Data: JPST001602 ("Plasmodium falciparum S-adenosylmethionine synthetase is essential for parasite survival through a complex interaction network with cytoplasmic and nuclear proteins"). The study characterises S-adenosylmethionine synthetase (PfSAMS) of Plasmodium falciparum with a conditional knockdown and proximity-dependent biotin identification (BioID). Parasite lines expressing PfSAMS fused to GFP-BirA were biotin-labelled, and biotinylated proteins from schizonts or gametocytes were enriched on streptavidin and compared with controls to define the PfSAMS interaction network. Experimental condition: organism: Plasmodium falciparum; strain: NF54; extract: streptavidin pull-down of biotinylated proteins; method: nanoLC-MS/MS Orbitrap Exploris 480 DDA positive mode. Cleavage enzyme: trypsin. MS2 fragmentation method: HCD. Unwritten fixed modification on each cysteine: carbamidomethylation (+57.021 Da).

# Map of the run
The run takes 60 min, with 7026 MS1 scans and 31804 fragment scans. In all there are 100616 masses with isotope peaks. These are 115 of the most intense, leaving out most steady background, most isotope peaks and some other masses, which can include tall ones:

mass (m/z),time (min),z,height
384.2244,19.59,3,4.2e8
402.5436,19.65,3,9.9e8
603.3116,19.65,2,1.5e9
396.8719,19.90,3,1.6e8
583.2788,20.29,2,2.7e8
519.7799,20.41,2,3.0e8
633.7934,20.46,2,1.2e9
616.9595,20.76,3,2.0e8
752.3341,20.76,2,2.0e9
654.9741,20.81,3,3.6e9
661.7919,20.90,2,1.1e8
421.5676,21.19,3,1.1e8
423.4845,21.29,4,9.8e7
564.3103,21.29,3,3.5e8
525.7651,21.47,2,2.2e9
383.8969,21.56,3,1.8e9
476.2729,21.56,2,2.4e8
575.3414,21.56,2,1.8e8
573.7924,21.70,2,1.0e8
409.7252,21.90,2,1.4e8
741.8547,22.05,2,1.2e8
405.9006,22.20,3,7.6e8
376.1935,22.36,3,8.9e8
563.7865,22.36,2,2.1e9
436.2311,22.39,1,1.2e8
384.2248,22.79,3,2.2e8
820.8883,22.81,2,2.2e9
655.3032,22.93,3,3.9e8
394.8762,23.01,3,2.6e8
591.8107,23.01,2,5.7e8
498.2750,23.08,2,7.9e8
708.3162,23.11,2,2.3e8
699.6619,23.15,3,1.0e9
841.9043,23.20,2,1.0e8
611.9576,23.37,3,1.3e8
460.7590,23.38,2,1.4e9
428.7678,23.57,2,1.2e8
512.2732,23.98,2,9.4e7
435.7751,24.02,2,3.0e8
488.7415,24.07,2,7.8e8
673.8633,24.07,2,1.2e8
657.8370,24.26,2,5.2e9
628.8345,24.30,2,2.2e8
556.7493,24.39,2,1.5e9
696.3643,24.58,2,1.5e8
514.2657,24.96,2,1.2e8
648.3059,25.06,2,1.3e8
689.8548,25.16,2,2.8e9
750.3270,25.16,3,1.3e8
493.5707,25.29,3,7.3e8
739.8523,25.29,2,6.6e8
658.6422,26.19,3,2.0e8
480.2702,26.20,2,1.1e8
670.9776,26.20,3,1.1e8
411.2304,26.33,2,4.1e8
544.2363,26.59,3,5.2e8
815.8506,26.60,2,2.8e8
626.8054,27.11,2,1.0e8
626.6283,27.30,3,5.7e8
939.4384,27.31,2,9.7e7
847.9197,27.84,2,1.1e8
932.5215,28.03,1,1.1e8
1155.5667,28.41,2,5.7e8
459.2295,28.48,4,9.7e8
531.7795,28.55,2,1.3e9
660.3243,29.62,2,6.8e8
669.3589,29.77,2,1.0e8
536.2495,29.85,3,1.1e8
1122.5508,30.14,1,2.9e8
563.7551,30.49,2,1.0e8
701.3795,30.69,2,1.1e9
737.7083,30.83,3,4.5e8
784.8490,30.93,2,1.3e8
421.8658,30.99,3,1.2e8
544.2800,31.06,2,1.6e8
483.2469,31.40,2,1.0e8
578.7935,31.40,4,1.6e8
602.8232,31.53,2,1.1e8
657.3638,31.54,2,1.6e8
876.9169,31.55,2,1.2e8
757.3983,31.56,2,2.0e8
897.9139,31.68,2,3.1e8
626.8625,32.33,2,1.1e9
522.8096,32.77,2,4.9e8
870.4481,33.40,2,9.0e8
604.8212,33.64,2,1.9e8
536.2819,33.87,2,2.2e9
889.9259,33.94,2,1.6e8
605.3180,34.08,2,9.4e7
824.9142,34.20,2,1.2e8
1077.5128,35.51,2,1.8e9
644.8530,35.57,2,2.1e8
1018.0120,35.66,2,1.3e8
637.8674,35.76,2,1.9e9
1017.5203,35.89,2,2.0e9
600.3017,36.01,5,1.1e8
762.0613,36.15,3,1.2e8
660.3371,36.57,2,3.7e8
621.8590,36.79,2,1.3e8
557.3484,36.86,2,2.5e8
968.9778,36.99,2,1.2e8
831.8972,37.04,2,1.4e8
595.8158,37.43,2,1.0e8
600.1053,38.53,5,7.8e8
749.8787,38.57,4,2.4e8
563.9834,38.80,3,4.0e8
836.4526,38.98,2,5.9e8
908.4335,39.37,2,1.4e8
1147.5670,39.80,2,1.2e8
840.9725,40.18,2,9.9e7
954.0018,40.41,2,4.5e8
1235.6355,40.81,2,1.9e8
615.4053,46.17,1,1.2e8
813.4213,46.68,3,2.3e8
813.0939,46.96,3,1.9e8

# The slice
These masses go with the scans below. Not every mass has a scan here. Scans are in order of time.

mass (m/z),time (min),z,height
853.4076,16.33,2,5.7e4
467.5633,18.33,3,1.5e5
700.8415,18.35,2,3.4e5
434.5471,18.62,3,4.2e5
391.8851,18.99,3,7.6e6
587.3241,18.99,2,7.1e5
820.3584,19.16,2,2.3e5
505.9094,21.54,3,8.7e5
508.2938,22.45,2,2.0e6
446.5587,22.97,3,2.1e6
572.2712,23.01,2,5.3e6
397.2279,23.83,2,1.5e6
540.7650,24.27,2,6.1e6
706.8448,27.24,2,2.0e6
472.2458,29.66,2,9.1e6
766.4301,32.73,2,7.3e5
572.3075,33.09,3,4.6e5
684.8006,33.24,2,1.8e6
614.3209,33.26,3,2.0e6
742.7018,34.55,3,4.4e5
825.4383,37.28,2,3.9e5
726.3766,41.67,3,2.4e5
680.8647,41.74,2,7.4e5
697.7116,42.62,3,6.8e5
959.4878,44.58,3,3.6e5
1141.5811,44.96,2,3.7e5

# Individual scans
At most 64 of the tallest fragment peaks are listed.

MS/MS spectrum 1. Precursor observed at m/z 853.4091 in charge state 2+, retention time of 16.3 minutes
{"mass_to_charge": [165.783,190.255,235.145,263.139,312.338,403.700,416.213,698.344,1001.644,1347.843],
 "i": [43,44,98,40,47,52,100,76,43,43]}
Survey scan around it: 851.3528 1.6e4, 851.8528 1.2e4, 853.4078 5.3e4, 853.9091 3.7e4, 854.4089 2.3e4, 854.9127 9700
Assigned peaks: 416.213 y4, 235.145 a2, 698.344 y7, 263.139 b2
First choice: YVNEDGTTKPNAPTAQ (prob. 0.60) / another sequence or form (prob. 0.40)

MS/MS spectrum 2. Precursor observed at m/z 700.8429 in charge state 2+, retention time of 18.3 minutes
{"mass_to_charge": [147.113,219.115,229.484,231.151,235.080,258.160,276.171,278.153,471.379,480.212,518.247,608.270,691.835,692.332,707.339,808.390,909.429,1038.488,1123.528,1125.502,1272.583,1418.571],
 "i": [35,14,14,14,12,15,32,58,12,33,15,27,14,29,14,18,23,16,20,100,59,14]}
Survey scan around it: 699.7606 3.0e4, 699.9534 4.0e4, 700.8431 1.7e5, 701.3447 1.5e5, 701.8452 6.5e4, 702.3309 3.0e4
Assigned peaks: 1125.502 y10, 1272.583 y11, 278.153 y2, 147.113 y1, 480.212 y4, 276.171 b2, 692.332 precursor-NH3 2+, 608.270 y5, 909.429 y8, 1123.528 b10, 808.390 y7, 1038.488 y9, 258.160 b2-H2O, 691.835 precursor-H2O 2+, 707.339 y6
First choice: KFSETTVQSDMK (prob. 0.99)

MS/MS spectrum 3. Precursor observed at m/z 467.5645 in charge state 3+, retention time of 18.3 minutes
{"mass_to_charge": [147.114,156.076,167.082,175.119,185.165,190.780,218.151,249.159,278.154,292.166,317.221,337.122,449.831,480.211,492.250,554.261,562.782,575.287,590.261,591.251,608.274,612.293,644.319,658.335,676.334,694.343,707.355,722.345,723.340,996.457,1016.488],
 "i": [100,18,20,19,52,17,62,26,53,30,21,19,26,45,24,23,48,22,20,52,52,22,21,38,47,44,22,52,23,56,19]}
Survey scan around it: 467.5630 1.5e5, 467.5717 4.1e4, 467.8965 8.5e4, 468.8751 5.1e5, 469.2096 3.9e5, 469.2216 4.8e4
Same neutral mass as scan 2, at another charge and at about the same time. Recurring here: that scan's y1, y2, y4 and y5.
Assigned peaks: 147.114 y1, 278.154 y2, 591.251 y5-NH3, 608.274 y5, 676.334 b6-H2O, 480.211 y4, 694.343 b6, 492.250 b4, 575.287 b5-H2O, 590.261 y5-H2O
First choice: KFSETTVQSDMK (prob. 0.99)

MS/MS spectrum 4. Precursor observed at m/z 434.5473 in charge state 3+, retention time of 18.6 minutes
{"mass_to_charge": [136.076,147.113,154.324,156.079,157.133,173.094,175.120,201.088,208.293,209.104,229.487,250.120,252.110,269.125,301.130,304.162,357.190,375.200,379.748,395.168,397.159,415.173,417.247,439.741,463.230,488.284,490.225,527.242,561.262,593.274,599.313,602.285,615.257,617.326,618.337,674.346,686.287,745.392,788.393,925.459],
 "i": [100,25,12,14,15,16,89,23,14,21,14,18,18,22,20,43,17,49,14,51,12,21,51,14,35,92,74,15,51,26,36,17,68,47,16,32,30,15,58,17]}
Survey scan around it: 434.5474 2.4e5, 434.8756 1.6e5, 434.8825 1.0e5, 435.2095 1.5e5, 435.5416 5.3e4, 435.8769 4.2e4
Assigned peaks: 136.076 Y immonium, 175.120 y1, 490.225 y4, 788.393 y7, 561.262 y5, 375.200 y3, 304.162 y2, 463.230 y8 2+, 674.346 y6, 593.274 y10-NH3 2+, 201.088 AE internal, 415.173 NYH internal, 301.130 YH internal, 252.110 HN internal, 357.190 y3-H2O, 925.459 y8, 173.094 AE-CO internal
First choice: VNYHNLADAER (prob. 0.99)

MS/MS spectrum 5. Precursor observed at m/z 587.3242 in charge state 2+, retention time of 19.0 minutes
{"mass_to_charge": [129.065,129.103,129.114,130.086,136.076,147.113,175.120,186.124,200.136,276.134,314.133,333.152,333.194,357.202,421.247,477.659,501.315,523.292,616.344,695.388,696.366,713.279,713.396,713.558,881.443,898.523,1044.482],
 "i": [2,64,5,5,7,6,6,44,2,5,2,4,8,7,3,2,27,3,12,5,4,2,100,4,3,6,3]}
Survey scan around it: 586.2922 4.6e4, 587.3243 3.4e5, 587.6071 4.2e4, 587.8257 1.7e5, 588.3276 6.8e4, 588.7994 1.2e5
Assigned peaks: 713.396 y7, 186.124 GK internal, 501.315 y5, 616.344 y6, 333.194 FGK internal, 357.202 y7 2+, 898.523 y9, 175.120 y1, 276.134 b3, 129.114 R immonium, 696.366 y7-NH3, 333.152 b4, 421.247 y8 2+, 523.292 y10 2+, 129.065 b2
First choice: GAFGKPN(+0.98)GVVAR (prob. 0.99)

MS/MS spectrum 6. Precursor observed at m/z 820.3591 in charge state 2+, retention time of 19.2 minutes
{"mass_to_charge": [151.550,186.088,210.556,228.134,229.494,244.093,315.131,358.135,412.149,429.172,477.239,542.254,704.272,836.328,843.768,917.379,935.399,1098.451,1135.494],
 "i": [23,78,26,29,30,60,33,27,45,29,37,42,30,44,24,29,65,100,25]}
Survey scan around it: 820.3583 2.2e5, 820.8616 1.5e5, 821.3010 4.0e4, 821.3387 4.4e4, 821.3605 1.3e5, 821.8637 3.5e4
Assigned peaks: 1098.451 y9, 186.088 b2, 935.399 y8, 244.093 NE internal, 412.149 b4-NH3, 836.328 y7, 542.254 b5, 477.239 y4, 315.131 b3, 704.272 y6-NH3, 429.172 b4, 228.134 NL internal, 917.379 y8-H2O, 358.135 NEN internal
First choice: ANENLYVDDEKDTN (prob. 0.99)

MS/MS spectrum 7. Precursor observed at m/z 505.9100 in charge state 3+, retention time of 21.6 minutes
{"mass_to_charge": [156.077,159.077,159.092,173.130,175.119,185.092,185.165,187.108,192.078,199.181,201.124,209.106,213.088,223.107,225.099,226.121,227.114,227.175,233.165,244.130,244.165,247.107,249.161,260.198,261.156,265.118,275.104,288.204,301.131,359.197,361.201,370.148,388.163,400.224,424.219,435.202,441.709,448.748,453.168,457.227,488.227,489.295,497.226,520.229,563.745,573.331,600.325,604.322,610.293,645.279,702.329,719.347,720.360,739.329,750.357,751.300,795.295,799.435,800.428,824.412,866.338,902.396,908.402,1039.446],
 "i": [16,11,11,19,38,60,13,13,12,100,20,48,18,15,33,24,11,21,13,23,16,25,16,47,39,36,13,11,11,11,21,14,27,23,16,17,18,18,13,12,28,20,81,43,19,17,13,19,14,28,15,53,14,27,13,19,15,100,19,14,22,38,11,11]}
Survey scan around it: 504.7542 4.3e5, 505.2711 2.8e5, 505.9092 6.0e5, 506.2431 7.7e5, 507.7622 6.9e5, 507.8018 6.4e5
Assigned peaks: 199.181 a2, 520.229 y8 2+, 261.156 y2, 902.396 y7, 645.279 y10 2+, 739.329 y6, 388.163 YSH internal, 244.130 y2-NH3, 227.175 b2, 563.745 y9 2+, 424.219 y3, 610.293 y5, 1039.446 y8
First choice: LLYSHYEDAYNK (prob. 0.99)

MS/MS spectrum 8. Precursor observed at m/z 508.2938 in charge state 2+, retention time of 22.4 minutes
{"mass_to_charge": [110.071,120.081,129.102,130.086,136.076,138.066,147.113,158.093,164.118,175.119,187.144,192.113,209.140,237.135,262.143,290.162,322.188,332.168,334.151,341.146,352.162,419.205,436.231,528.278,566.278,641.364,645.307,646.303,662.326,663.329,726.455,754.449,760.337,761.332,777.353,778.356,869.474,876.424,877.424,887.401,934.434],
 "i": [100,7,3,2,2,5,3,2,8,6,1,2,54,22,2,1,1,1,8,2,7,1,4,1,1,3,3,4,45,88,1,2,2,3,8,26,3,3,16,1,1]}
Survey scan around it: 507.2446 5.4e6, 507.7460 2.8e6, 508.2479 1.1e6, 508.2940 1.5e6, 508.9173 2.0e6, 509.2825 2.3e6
Assigned peaks: 147.113 y1, 869.474 b7, 129.102 y1-H2O, 641.364 b5, 262.143 y2, 130.086 y1-NH3, 754.449 b6, 528.278 b4, 726.455 a6
First choice: RLEELLDK (prob. 0.90)

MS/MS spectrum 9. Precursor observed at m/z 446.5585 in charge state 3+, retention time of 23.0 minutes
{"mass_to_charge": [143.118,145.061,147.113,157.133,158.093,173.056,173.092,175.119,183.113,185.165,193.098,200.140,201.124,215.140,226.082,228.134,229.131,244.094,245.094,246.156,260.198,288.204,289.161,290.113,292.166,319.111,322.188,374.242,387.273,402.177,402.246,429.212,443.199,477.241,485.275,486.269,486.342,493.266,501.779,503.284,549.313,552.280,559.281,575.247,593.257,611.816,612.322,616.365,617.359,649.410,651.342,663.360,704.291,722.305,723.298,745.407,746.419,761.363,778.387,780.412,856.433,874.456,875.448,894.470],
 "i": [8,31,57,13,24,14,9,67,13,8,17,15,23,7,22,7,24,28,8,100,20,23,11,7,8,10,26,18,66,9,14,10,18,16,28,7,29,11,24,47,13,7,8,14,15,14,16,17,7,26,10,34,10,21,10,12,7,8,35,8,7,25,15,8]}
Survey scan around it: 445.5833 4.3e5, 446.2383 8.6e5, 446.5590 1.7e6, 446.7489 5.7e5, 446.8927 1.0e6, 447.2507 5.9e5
Assigned peaks: 147.113 y1, 503.284 y4, 145.061 a2, 485.275 y4-H2O, 874.456 y7, 501.779 y8 2+, 722.305 b6, 260.198 y2, 374.242 y3, 616.365 y5, 612.322 y10 2+ M+1, 593.257 b5, 173.056 b2, 611.816 y10 2+, 575.247 b5-H2O, 745.407 y6, 493.266 y8-NH3 2+, 704.291 b6-H2O, 429.212 y7-NH3 2+, 856.433 y7-H2O
First choice: N(+0.98)GYKEEIENLK (prob. 0.99)

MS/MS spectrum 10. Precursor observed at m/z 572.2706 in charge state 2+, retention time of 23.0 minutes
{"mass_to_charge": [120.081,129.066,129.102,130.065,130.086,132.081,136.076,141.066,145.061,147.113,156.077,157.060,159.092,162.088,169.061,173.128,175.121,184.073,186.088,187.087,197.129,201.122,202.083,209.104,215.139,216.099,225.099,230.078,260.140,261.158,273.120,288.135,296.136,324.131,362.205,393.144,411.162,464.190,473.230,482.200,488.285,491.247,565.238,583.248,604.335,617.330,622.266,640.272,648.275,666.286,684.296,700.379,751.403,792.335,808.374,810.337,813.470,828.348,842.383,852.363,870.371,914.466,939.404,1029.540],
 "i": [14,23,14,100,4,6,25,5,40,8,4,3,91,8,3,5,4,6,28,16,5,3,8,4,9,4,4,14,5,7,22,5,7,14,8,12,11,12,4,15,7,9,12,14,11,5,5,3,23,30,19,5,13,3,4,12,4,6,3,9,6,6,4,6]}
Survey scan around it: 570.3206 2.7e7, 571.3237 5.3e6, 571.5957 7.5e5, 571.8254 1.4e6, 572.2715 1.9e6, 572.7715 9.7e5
Assigned peaks: 136.076 Y immonium, 129.102 y1-H2O, 120.081 F immonium, 230.078 b2, 751.403 y6, 393.144 b3, 604.335 y5, 491.247 y4, 202.083 a2, 147.113 y1, 362.205 y3, 261.158 y2, 914.466 y7, 130.086 y1-NH3
First choice: NDYFIETNK (prob. 0.99)

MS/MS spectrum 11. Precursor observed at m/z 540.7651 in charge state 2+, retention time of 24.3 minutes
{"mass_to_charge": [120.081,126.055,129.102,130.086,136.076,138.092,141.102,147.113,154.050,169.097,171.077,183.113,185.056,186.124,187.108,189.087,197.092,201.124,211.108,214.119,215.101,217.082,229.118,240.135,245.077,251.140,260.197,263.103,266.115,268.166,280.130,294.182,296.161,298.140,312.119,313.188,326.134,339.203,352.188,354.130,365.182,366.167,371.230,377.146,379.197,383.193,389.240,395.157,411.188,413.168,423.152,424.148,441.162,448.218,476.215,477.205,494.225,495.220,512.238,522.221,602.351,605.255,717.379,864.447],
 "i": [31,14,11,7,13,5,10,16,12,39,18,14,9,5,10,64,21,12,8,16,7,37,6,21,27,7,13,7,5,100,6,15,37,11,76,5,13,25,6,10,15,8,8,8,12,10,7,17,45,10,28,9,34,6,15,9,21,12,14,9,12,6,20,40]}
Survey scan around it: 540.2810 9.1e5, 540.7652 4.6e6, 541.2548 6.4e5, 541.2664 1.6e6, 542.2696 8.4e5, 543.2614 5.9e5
Assigned peaks: 189.087 a2, 864.447 y7, 217.082 b2, 120.081 F immonium, 717.379 y6, 147.113 y1, 476.215 FDNV internal, 260.197 y2, 602.351 y5, 129.102 y1-H2O, 371.230 y3-H2O, 377.146 FDN internal, 389.240 y3, 130.086 y1-NH3
First choice: SEFDNVELK (prob. 0.99)

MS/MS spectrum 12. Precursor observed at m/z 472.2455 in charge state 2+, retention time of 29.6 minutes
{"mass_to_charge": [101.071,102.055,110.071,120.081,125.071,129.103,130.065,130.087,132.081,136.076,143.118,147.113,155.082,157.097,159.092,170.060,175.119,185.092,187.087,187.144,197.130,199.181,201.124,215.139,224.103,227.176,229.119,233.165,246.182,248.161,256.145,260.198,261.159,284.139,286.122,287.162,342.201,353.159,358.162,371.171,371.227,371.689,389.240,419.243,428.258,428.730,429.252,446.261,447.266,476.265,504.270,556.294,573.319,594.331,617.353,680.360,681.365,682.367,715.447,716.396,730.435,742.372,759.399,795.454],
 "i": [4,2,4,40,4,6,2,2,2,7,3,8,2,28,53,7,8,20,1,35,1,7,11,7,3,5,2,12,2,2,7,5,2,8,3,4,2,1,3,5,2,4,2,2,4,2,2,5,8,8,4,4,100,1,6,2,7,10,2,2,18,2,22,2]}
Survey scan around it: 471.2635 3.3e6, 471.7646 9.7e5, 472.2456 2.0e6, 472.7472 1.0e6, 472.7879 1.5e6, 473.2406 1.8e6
Assigned peaks: 573.319 y5, 159.092 W immonium, 157.097 a2, 759.399 y6, 185.092 b2, 284.139 PW internal, 175.119 y1, 476.265 y4, 256.145 PW-CO internal, 371.171 b3, 287.162 y5 2+, 556.294 y5-NH3, 371.689 y6-NH3 2+, 286.122 PGM internal, 742.372 y6-NH3, 419.243 y3, 155.082 PG internal, 428.730 y7 2+, 353.159 b3-H2O
First choice: SPWPGMLR (prob. 0.99)

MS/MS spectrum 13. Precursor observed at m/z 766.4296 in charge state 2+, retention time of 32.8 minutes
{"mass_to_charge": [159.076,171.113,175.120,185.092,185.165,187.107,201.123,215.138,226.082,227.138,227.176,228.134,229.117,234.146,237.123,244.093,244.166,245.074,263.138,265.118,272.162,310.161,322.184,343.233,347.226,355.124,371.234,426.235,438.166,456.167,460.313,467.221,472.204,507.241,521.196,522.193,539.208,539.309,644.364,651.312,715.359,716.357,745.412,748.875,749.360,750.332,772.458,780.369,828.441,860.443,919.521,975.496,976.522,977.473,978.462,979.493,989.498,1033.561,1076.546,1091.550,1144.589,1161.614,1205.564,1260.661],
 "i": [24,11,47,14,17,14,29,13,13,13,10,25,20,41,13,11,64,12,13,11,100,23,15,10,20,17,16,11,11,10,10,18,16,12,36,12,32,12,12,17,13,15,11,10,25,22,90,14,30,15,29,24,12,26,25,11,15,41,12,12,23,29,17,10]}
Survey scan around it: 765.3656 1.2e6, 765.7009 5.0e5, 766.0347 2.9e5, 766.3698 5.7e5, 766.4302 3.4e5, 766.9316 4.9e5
Assigned peaks: 272.162 b3, 772.458 y7, 244.166 a3, 234.146 y2, 1033.561 y9, 1161.614 y10, 919.521 y8, 159.076 b2, 1144.589 y10-NH3, 347.226 y3, 371.234 b4, 426.235 PNTI internal, 460.313 y4, 343.233 a4
First choice: TGLVQNFPNTIISK (prob. 0.99)

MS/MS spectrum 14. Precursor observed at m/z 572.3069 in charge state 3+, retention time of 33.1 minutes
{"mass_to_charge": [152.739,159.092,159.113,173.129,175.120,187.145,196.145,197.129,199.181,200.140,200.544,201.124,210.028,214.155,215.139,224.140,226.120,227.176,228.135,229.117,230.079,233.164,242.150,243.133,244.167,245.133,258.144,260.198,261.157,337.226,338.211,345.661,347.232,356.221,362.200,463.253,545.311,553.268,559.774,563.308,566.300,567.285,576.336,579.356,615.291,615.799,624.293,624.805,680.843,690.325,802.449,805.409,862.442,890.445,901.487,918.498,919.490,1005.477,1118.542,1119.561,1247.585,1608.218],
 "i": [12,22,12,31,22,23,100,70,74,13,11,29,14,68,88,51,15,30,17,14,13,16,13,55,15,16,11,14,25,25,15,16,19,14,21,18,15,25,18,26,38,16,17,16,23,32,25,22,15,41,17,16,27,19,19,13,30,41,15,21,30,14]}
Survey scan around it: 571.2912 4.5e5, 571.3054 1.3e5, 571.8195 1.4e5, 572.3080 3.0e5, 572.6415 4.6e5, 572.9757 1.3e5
Assigned peaks: 214.155 a2, 224.140 b2-H2O, 690.325 y5, 1005.477 y8, 566.300 precursor-H2O 3+, 1247.585 y10, 624.293 y10 2+, 337.226 b3-H2O, 261.157 y2, 553.268 y4, 615.291 y10-H2O 2+, 890.445 y7, 559.774 y9 2+, 579.356 b5-H2O, 345.661 y5 2+, 680.843 y11 2+, 338.211 b3-NH3, 1118.542 y9, 356.221 LIE internal, 242.150 b2
First choice: QLLIELDSLHEYNK (prob. 0.99)

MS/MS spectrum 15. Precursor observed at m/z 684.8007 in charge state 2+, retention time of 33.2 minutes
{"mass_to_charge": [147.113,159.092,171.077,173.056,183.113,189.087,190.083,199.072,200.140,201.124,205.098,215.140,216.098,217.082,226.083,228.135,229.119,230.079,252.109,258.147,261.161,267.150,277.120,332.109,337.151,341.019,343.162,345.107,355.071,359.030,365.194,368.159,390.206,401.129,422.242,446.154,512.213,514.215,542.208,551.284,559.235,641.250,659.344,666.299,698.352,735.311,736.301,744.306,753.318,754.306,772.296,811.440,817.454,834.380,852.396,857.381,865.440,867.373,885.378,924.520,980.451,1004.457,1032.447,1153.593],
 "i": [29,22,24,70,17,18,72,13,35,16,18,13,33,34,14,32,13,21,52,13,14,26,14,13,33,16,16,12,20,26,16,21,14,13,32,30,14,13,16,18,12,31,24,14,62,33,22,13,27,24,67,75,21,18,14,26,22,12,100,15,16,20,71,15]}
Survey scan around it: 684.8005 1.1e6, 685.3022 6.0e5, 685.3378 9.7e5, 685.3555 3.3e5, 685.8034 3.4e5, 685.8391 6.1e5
Assigned peaks: 885.378 b8, 190.083 y2, 1032.447 b9, 173.056 y2-NH3, 772.296 b7, 337.151 y3, 641.250 b6, 857.381 y7, 368.159 b3, 1004.457 a9, 512.213 b5, 867.373 b8-H2O
First choice: TEHGSEMLFFGN (prob. 0.99)

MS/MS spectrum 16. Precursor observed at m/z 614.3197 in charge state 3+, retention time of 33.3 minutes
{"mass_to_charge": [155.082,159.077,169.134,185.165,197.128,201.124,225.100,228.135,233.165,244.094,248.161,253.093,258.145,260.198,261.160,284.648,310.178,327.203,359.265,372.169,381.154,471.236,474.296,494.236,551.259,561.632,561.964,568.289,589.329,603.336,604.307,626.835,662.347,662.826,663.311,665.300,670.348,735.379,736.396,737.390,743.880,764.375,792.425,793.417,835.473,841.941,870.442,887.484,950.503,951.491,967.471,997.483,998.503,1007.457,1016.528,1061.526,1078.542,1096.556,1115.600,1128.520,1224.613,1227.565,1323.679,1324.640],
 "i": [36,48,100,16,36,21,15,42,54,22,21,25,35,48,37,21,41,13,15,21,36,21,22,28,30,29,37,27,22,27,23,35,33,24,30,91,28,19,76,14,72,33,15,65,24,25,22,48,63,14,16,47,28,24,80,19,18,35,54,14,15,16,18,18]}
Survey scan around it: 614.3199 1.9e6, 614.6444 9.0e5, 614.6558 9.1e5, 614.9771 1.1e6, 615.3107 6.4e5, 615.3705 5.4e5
Assigned peaks: 1016.528 y9, 743.880 y13 2+, 793.417 y14 2+, 1115.600 y10, 260.198 y2, 887.484 y8, 159.077 b2, 228.135 a3, 561.964 y15 3+ M+1, 626.835 y11 2+, 561.632 y15 3+, 670.348 y12 2+, 568.289 PVFSH internal, 603.336 y5, 841.941 y15 2+, 474.296 y4, 870.442 y16 2+, 471.236 VFSH internal, 372.169 FSH internal, 735.379 y13-NH3 2+, 359.265 y3
First choice: TGPVFSHVEGNIEDVLK (prob. 0.99)

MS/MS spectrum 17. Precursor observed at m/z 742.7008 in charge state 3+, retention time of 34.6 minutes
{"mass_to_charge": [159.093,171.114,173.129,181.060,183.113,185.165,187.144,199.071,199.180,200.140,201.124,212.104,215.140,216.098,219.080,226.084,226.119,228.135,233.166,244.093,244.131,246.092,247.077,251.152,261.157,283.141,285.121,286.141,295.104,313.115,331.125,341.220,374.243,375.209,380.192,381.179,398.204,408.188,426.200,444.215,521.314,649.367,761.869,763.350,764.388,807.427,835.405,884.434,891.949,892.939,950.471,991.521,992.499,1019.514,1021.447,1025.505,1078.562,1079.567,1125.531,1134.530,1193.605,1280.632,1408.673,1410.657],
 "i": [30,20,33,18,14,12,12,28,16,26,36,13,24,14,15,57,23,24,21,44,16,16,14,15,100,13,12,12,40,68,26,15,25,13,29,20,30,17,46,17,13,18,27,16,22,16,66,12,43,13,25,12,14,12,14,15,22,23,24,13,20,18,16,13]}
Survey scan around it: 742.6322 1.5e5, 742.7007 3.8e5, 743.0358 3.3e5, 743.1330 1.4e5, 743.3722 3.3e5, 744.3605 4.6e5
Assigned peaks: 261.157 y2, 313.115 b3-H2O, 835.405 y13 2+, 226.084 b2-H2O, 426.200 b4-H2O, 244.093 b2, 891.949 y14 2+, 201.124 SL internal, 173.129 SL-CO internal, 159.093 W immonium, 761.869 y12 2+, 200.140 IN-CO internal, 331.125 b3, 950.471 y7, 374.243 y3, 228.135 IN internal, 1079.567 y8 M+1, 764.388 y6, 1078.562 y8, 1193.605 y9, 1280.632 y10, 649.367 y5, 444.215 b4, 244.131 y2-NH3, 1408.673 y11, 183.113 SL-H2O internal, 216.098 a2, 521.314 y4
First choice: ENSLLFNQSDKWDQFINK (prob. 0.99)

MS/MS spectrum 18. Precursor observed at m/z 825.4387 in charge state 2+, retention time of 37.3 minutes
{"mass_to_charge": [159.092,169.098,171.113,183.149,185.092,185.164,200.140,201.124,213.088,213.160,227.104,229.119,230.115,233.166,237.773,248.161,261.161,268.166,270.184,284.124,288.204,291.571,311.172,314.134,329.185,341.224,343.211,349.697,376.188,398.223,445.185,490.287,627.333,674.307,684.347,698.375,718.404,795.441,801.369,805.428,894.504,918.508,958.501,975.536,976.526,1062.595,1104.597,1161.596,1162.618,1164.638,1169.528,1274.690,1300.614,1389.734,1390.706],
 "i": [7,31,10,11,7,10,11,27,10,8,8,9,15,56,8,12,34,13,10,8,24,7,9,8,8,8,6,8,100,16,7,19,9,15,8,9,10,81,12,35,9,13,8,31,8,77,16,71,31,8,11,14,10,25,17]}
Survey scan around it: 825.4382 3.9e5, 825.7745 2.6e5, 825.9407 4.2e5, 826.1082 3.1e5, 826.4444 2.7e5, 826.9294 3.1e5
Assigned peaks: 376.188 b3, 1161.596 y11, 233.166 a2, 805.428 y7, 261.161 b2, 975.536 y9, 201.124 IS internal, 1389.734 y13, 490.287 y4, 1104.597 y10, 1274.690 y12, 918.508 y8, 248.161 y2, 171.113 IG internal, 718.404 y6, 229.119 DI internal, 958.501 y9-NH3
First choice: LFDIGEGISEVEITK (prob. 0.99)

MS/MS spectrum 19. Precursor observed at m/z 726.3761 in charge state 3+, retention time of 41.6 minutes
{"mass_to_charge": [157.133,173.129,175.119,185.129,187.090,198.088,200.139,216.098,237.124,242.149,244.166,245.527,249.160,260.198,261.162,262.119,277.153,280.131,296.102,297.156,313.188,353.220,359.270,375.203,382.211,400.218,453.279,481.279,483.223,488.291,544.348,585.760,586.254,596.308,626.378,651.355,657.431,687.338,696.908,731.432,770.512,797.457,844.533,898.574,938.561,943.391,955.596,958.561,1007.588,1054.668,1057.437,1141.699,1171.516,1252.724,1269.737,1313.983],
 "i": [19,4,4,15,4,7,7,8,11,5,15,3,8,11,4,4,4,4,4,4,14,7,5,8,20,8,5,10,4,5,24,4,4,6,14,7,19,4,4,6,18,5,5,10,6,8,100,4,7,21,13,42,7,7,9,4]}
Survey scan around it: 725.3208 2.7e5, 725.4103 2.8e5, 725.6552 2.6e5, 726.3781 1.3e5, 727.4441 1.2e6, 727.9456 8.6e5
Assigned peaks: 244.166 y2, 1057.437 b9, 943.391 b8, 1007.588 y8, 731.432 y6, 844.533 y7, 585.760 b10 2+
First choice: YANHNDLDNIYIFNIIPK (prob. 0.90)

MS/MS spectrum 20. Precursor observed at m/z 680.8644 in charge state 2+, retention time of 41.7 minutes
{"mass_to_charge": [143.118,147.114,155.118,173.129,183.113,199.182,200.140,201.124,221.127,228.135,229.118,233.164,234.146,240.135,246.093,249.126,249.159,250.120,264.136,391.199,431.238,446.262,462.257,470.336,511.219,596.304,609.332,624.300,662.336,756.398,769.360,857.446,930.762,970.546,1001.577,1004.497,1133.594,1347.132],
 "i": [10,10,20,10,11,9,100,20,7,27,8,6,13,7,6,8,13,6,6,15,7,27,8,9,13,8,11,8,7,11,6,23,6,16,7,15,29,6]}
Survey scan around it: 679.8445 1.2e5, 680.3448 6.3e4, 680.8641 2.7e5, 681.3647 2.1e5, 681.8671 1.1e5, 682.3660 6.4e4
Assigned peaks: 200.140 a2, 1133.594 y9, 228.135 b2, 857.446 y7, 201.124 IS internal, 391.199 b3, 234.146 y2, 511.219 TFFD internal, 756.398 y6, 609.332 y5, 183.113 IS-H2O internal, 173.129 IS-CO internal, 147.114 y1, 229.118 DI internal, 249.126 TF internal, 462.257 y4
First choice: NIYLTFFDISK (prob. 0.99)

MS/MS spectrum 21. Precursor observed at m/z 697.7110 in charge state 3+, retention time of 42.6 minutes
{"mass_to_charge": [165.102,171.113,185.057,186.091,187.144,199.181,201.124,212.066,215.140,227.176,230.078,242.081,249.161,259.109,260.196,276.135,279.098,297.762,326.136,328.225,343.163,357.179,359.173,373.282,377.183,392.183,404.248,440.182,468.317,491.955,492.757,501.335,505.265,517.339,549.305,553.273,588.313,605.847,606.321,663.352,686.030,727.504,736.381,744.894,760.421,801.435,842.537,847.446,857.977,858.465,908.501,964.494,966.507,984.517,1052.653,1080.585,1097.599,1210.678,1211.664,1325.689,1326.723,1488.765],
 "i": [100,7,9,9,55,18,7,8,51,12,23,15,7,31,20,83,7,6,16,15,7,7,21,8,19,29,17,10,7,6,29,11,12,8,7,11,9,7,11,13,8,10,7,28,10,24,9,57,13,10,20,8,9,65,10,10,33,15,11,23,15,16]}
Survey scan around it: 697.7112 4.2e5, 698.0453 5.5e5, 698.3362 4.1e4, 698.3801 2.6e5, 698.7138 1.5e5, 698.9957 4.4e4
Assigned peaks: 276.135 b2, 984.517 y9, 847.446 y8, 187.144 TL-CO internal, 215.140 TL internal, 1097.599 y10, 259.109 b2-NH3, 492.757 y9 2+, 392.183 LYD internal, 744.894 y13 2+, 801.435 y14 2+, 1325.689 y12, 359.173 b3-H2O, 260.196 y2, 908.501 y16 2+, 377.183 b3, 199.181 LL-CO internal, 404.248 y4, 1488.765 y13, 328.225 TLL internal, 1210.678 y11, 663.352 y12 2+, 857.977 y15 2+, 505.265 LLYD internal, 227.176 LL internal, 760.421 y7, 1080.585 y10-NH3, 966.507 y9-H2O, 517.339 y5, 964.494 b17-NH3 2+, 549.305 y10 2+, 605.847 y11 2+, 279.098 YD internal, 736.381 y13-NH3 2+, 171.113 LG internal, 201.124 SI internal, 357.179 NEL internal
First choice: FQTLLYDIIHSNELGSIK (prob. 0.99)

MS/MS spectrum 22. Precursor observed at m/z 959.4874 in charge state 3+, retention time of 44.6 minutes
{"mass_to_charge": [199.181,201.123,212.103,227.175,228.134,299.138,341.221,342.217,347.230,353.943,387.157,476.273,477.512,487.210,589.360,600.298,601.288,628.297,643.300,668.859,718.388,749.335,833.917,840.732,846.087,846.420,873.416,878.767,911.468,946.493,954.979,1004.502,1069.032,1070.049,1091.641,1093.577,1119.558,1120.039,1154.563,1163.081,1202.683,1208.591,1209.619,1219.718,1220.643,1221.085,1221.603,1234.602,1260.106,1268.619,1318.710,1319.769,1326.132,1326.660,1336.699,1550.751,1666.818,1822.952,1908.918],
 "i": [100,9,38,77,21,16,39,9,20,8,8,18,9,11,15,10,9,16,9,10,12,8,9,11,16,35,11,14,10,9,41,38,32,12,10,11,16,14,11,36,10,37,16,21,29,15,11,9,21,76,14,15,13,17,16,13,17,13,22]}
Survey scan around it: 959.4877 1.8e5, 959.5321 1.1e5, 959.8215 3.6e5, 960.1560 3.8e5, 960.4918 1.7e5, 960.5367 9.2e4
Assigned peaks: 199.181 a2, 227.175 b2, 1268.619 y23 2+, 954.979 y17 2+, 341.221 b3, 1004.502 y18 2+, 212.103 NP internal, 1208.591 y10, 1163.081 y21 2+, 846.420 y23 3+ M+1, 1069.032 y19 2+, 1908.918 y17, 1260.106 y23-NH3 2+, 228.134 LN internal, 347.230 y3, 476.273 y4, 1326.660 b13, 846.087 y23 3+, 628.297 PNSTEV internal, 1336.699 y11, 1119.558 y20 2+, 299.138 PNS internal, 589.360 y5, 1318.710 y11-H2O, 718.388 y12 2+, 1093.577 y9, 1154.563 y21-NH3 2+, 668.859 y11 2+, 911.468 y16 2+, 201.123 SL internal
First choice: LLNPNSTEVSGVDDVKDFEEVIESLK (prob. 0.99)

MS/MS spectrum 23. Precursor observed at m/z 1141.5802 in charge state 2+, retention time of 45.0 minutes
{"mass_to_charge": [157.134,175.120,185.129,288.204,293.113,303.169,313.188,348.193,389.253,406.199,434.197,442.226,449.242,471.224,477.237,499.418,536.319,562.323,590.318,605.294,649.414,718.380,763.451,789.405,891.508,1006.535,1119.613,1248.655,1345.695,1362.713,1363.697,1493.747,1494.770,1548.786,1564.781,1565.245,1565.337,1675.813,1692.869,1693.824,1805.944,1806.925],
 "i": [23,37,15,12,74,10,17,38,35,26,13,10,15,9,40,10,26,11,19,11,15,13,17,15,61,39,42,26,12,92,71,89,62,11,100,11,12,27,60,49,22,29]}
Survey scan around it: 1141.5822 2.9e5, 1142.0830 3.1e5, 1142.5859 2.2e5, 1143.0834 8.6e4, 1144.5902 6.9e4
Assigned peaks: 1564.781 y13, 1362.713 y11, 1493.747 y12, 293.113 YE internal, 891.508 y7, 1692.869 y14, 1119.613 y9, 477.237 b4, 1006.535 y8, 348.193 b3, 175.120 y1, 389.253 y3, 1675.813 y14-NH3, 1248.655 y10, 406.199 LYE internal, 536.319 y4, 157.134 a2, 1805.944 y15, 590.318 b5, 313.188 LQA internal, 763.451 y6, 185.129 b2, 789.405 b7, 449.242 a4, 649.414 y5, 718.380 b6, 1345.695 y11-NH3, 288.204 y2, 562.323 a5, 471.224 LDQN internal
First choice: ALYELQAMNELDQNLFTLR (prob. 0.99)

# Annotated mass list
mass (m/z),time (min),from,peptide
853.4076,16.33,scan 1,YVNEDGTTKPNAPTAQ (uncertain)
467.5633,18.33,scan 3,KFSETTVQSDMK
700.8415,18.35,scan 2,KFSETTVQSDMK
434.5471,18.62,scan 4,VNYHNLADAER
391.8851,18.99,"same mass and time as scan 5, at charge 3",GAFGKPN(+0.98)GVVAR
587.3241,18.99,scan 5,GAFGKPN(+0.98)GVVAR
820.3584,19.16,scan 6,ANENLYVDDEKDTN
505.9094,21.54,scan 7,LLYSHYEDAYNK
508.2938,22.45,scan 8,RLEELLDK
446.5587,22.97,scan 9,N(+0.98)GYKEEIENLK
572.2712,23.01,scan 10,NDYFIETNK
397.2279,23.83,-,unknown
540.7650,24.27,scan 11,SEFDNVELK
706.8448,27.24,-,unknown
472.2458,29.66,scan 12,SPWPGMLR
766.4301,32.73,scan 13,TGLVQNFPNTIISK
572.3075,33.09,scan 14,QLLIELDSLHEYNK
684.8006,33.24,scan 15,TEHGSEMLFFGN
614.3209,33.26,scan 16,TGPVFSHVEGNIEDVLK
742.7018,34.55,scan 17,ENSLLFNQSDKWDQFINK
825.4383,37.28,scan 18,LFDIGEGISEVEITK
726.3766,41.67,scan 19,YANHNDLDNIYIFNIIPK
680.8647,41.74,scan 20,NIYLTFFDISK
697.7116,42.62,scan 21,FQTLLYDIIHSNELGSIK
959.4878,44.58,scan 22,LLNPNSTEVSGVDDVKDFEEVIESLK
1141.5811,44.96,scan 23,ALYELQAMNELDQNLFTLR